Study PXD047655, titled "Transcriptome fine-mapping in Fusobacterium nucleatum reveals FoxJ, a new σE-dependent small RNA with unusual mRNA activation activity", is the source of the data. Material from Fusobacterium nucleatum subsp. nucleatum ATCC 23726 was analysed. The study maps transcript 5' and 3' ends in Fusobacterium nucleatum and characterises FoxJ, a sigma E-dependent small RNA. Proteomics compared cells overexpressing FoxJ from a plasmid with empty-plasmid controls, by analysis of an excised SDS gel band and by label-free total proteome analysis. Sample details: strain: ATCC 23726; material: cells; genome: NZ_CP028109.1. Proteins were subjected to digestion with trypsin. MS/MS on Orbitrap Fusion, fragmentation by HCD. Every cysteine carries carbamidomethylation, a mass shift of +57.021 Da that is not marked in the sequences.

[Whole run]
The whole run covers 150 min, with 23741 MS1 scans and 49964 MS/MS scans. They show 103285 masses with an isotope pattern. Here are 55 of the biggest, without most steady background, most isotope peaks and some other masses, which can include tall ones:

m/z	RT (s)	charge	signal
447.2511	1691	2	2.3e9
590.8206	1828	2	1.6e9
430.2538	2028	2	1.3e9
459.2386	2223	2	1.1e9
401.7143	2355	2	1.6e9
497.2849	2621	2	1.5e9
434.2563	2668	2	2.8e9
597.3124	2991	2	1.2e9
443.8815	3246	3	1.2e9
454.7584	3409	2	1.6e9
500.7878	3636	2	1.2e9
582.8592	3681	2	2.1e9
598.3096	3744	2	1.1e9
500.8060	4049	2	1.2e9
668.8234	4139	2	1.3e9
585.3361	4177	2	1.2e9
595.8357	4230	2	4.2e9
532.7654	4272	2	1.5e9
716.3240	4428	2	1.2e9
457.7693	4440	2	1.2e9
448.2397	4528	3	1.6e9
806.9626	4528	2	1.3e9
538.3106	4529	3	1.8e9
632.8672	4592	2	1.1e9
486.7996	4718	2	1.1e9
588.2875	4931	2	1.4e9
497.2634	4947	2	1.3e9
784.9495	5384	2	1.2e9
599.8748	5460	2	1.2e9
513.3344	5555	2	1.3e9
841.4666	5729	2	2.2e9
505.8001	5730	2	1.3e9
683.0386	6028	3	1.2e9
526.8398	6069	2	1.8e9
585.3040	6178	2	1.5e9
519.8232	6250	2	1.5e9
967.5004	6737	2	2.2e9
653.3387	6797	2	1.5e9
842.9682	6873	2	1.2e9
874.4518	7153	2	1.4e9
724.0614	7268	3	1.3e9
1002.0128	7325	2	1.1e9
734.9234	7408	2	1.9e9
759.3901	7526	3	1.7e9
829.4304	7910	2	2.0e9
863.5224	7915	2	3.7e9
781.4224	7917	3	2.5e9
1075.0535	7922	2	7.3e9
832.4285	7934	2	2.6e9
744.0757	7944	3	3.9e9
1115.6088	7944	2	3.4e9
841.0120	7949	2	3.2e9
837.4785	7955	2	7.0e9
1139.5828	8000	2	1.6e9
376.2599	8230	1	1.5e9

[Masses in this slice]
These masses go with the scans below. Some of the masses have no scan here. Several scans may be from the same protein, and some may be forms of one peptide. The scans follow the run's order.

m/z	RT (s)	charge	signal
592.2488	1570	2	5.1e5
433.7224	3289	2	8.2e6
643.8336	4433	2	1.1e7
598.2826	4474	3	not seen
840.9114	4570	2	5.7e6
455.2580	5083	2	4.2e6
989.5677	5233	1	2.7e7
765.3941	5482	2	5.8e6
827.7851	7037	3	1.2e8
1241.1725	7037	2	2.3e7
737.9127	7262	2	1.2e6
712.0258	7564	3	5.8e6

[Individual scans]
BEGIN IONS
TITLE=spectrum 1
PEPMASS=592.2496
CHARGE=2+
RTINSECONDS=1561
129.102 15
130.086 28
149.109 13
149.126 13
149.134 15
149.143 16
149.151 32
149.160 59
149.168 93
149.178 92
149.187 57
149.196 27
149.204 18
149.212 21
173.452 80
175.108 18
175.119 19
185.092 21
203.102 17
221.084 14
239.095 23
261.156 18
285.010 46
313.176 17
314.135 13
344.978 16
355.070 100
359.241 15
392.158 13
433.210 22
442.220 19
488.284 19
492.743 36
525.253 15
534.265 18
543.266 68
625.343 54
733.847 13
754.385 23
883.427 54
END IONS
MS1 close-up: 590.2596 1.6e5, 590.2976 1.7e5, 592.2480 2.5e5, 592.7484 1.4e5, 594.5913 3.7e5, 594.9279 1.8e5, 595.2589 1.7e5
Candidates: unassigned

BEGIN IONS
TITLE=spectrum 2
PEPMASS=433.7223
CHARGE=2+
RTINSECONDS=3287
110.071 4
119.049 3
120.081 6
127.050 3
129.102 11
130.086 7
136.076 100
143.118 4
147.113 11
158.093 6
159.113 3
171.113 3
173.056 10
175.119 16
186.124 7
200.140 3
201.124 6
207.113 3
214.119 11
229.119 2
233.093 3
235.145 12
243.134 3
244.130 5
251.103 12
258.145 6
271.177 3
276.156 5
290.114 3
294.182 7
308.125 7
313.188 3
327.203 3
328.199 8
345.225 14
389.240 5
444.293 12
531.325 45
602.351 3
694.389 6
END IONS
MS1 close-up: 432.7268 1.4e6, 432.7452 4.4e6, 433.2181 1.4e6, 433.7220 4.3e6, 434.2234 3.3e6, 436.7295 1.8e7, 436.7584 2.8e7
Candidates: unknown

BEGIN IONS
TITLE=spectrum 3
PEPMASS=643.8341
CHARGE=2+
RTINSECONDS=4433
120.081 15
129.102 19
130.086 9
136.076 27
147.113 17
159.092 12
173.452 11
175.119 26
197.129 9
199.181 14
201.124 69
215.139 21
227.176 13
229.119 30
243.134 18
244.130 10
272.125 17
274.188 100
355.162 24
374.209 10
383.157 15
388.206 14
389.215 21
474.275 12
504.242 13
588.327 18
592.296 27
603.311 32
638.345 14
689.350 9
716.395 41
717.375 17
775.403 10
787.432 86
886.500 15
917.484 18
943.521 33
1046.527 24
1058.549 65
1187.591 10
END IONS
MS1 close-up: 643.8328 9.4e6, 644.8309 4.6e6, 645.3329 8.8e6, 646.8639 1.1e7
Candidates: {"IDNIIDEAVER": 0.60, "IDNIDIEAVER": 0.05}
Protein: Type I site-specific deoxyribonuclease, HsdR family (hsdR, D5RDS3), if the peptide is right
Peak annotations (top candidate):
mz,ion
201.124,a2
1058.549,y9
603.311,y5
229.119,b2
175.119,y1

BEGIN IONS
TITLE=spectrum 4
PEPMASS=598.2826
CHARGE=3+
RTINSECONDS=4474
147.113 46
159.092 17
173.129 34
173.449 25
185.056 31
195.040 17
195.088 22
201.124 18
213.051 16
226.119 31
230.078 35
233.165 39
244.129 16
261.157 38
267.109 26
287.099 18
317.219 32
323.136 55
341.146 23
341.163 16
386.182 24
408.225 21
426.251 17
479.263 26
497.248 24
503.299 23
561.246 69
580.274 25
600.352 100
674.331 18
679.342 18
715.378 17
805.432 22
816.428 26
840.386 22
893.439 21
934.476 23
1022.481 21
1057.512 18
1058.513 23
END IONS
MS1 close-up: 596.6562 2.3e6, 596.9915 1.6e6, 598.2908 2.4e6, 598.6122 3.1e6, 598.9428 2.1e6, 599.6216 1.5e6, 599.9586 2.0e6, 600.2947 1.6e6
Candidates: {"M[+15.9949]RQELDDATDPWGIK at M+2": 0.90}
Protein: SPFH/Band 7/PHB domain protein (HMPREF0397_1662, D5REM7)
Peak annotations:
mz,ion
600.352,y5
561.246,b4
147.113,y1
317.219,y3
816.428,y7
497.248,b4-CH4SO
503.299,y4
840.386,b7-CH4SO
674.331,b5
715.378,y6
159.092,imm(W)
341.163,internal PWG

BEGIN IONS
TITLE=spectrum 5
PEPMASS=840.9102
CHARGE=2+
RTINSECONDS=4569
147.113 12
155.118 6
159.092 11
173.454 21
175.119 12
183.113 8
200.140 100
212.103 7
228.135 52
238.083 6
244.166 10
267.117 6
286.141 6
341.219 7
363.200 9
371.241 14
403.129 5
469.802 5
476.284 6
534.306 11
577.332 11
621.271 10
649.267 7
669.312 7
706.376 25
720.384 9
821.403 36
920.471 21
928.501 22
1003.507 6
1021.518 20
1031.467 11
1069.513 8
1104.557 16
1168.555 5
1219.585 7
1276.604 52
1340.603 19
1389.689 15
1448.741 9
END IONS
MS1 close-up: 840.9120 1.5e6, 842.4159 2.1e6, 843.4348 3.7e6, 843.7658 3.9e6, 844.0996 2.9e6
Candidates: {"NIIGDM[+15.9949]TVDETLTSR": 0.99}
Protein: SPFH/Band 7/PHB domain protein (HMPREF0397_1662, D5REM7)
Peak annotations:
mz,ion
200.140,a2
1276.604,y12-CH4SO
228.135,b2
821.403,y7
706.376,y6
920.471,y8
1021.518,y9
1340.603,y12
1104.557,y10-CH4SO
1389.689,y13-CH4SO
175.119,y1
577.332,y5
363.200,y3
341.219,b3
1219.585,y11-CH4SO
1003.507,y9-H2O
476.284,y4
286.141,internal IGD
1168.555,y10

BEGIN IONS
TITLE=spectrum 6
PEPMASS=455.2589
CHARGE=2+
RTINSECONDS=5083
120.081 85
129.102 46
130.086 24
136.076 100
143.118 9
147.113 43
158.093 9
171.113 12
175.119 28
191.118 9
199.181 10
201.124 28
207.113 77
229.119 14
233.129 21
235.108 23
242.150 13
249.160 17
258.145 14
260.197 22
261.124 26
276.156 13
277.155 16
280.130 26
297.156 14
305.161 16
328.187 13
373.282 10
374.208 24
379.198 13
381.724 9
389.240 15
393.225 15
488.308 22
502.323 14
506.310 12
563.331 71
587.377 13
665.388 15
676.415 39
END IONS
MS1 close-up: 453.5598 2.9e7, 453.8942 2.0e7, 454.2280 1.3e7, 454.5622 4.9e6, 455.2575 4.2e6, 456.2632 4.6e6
Candidates: {"FPYLLEK": 0.99}
Protein: Type I site-specific deoxyribonuclease, HsdR family (hsdR, D5RDS3)
Peak annotations:
mz,ion
136.076,imm(Y)
120.081,imm(F)
129.102,y1-H2O
147.113,y1
130.086,y1-NH3
374.208,internal PYL
665.388,y5
389.240,y3
258.145,y2-H2O
502.323,y4
276.156,y2
381.724,y6++

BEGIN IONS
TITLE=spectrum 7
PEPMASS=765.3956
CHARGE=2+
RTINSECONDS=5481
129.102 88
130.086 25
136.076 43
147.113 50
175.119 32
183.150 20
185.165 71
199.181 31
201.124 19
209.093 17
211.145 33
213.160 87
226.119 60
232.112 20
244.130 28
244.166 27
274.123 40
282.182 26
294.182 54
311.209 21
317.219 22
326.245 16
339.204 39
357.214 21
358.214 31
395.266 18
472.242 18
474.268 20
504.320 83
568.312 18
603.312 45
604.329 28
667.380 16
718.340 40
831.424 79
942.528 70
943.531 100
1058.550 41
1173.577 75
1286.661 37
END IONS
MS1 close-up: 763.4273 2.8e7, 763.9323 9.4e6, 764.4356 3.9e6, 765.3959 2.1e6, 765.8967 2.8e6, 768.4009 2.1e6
Candidates: {"DKIDNIIDEAVER": 0.99}
Protein: Type I site-specific deoxyribonuclease, HsdR family (hsdR, D5RDS3)
Peak annotations:
mz,ion
831.424,y7
1173.577,y10
226.119,b2-H2O
603.312,y5
1058.550,y9
718.340,y6
339.204,b3-H2O
1286.661,y11
175.119,y1
244.130,b2
357.214,b3
474.268,y4
472.242,b4

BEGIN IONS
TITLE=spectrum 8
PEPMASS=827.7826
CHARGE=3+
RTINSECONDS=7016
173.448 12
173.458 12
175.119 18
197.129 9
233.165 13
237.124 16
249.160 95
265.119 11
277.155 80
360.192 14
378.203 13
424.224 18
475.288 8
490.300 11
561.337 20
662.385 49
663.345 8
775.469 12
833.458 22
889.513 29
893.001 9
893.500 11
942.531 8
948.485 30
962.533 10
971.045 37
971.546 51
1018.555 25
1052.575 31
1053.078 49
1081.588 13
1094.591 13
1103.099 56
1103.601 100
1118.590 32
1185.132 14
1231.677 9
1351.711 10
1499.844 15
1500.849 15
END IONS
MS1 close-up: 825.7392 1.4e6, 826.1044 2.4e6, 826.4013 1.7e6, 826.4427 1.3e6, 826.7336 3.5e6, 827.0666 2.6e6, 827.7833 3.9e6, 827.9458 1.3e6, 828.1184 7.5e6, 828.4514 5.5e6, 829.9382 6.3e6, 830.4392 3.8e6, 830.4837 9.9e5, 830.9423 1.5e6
Candidates: {"LYTYGVERPLSAIENLTATTLR": 0.99}
Protein: SPFH/Band 7/PHB domain protein (HMPREF0397_1662, D5REM7)
Peak annotations:
mz,ion
1103.601,y20++ isotope
249.160,a2
277.155,b2
1103.099,y20++
971.546,y18++ isotope
1053.078,y19++ isotope
662.385,y6
971.045,y18++
1052.575,y19++
889.513,y8
1018.555,y9
561.337,y5
175.119,y1
237.124,internal YT-CO
1500.849,y14 isotope
1499.844,y14
360.192,b3-H2O
1094.591,y20-NH3++
378.203,b3
775.469,y7
893.500,y16++ isotope
265.119,internal YT
490.300,y4
962.533,y18-NH3++
893.001,y16++
942.531,y17++

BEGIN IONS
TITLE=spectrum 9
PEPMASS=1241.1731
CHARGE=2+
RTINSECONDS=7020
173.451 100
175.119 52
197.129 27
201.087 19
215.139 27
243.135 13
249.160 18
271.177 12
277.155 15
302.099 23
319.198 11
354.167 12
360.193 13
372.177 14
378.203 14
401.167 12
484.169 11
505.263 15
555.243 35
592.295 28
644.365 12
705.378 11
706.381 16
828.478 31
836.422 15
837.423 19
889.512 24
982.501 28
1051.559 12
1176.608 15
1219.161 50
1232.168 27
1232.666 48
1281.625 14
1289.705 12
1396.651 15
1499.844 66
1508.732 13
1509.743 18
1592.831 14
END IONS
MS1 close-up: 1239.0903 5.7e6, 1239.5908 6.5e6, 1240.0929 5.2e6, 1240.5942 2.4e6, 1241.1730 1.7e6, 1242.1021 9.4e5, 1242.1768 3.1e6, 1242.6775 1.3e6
The same neutral mass as scan 8, in a different charge state and at about the same time. Shared peaks include scan 8's b2, b3, y1, y8 and y14.
Candidates: {"LYTYGVERPLSAIENLTATTLR": 0.90}
Protein: SPFH/Band 7/PHB domain protein (HMPREF0397_1662, D5REM7)
Peak annotations:
mz,ion
1499.844,y14
175.119,y1
1232.666,precursor-NH3++
828.478,y15++
982.501,b8
197.129,internal LT-H2O
215.139,internal LT
1232.168,precursor-H2O++
889.512,y8
249.160,a2
277.155,b2
378.203,b3
1592.831,b14
243.135,internal IE
360.193,b3-H2O
271.177,y2-NH3
1289.705,y12

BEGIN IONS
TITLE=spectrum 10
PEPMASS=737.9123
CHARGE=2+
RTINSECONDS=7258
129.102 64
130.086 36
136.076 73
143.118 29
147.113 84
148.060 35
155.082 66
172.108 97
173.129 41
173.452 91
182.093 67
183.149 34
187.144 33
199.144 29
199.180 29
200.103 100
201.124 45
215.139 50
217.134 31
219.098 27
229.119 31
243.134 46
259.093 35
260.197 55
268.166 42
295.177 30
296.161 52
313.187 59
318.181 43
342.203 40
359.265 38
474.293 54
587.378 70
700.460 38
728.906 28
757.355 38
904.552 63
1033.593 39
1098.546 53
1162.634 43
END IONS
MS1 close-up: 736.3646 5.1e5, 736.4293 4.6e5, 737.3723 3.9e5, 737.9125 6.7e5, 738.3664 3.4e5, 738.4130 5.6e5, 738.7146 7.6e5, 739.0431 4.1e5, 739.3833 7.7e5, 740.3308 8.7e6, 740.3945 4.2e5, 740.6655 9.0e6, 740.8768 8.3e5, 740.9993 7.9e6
Candidates: {"QAIEEGFILDVLK": 0.99}
Protein: Type I site-specific deoxyribonuclease, HsdR family (hsdR, D5RDS3)
Peak annotations:
mz,ion
200.103,b2
172.108,a2
147.113,y1
587.378,y5
182.093,b2-H2O
129.102,y1-H2O
904.552,y8
313.187,b3
260.197,y2
474.293,y4
1098.546,b10-H2O
296.161,b3-NH3
215.139,internal IE-CO
243.134,internal IE
201.124,internal LD-CO
1162.634,y10
318.181,internal GFI
342.203,internal ILD
1033.593,y9
359.265,y3
757.355,b7-H2O
700.460,y6
130.086,y1-NH3
259.093,internal EE
229.119,internal LD
295.177,b3-H2O
728.906,precursor-H2O++

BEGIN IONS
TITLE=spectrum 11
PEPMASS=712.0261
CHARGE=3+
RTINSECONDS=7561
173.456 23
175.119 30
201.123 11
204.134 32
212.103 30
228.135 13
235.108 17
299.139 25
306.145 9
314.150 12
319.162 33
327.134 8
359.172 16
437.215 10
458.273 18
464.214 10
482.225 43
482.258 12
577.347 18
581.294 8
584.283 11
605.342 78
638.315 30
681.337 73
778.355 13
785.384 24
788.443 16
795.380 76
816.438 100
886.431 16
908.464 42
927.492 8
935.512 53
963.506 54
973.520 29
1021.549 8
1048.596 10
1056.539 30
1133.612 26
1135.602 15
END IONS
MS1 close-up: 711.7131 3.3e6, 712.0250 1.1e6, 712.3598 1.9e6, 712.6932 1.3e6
Candidates: {"YYQSLSSGLNLINPFFDR": 0.99}
Protein: SPFH/Band 7/PHB domain protein (HMPREF0397_1662, D5REM7)
Peak annotations:
mz,ion
795.380,y6
681.337,y5
908.464,y7
175.119,y1
299.139,a2
359.172,internal NPF
1135.602,y9
778.355,y6-NH3
584.283,y4
437.215,y3
1021.549,y8
327.134,b2

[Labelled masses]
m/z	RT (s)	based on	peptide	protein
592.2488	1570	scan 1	unknown	-
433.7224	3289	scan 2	unknown	-
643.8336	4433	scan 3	IDNIIDEAVER (uncertain)	hsdR, if the peptide is right
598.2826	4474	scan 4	M[+15.9949]RQELDDATDPWGIK at M+2	SPFH/Band 7/PHB domain protein (D5REM7)
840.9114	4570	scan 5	NIIGDM[+15.9949]TVDETLTSR	SPFH/Band 7/PHB domain protein (D5REM7)
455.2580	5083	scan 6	FPYLLEK	hsdR
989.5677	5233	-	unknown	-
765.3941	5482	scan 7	DKIDNIIDEAVER	hsdR
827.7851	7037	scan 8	LYTYGVERPLSAIENLTATTLR	SPFH/Band 7/PHB domain protein (D5REM7)
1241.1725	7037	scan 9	LYTYGVERPLSAIENLTATTLR	SPFH/Band 7/PHB domain protein (D5REM7)
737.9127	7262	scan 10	QAIEEGFILDVLK	hsdR
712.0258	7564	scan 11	YYQSLSSGLNLINPFFDR	SPFH/Band 7/PHB domain protein (D5REM7)

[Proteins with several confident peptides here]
- Scans 4, 5, 8, 9 and 11: 4 peptides of SPFH/Band 7/PHB domain protein (HMPREF0397_1662, D5REM7). These scans cover residues 39-56, 98-134 and 141-155 of its 294 residues.
- Scans 6, 7 and 10: 3 peptides of Type I site-specific deoxyribonuclease, HsdR family (hsdR, D5RDS3). These scans cover residues 415-421, 513-525 and 773-785 of its 993 residues. Scan 3 may belong here too.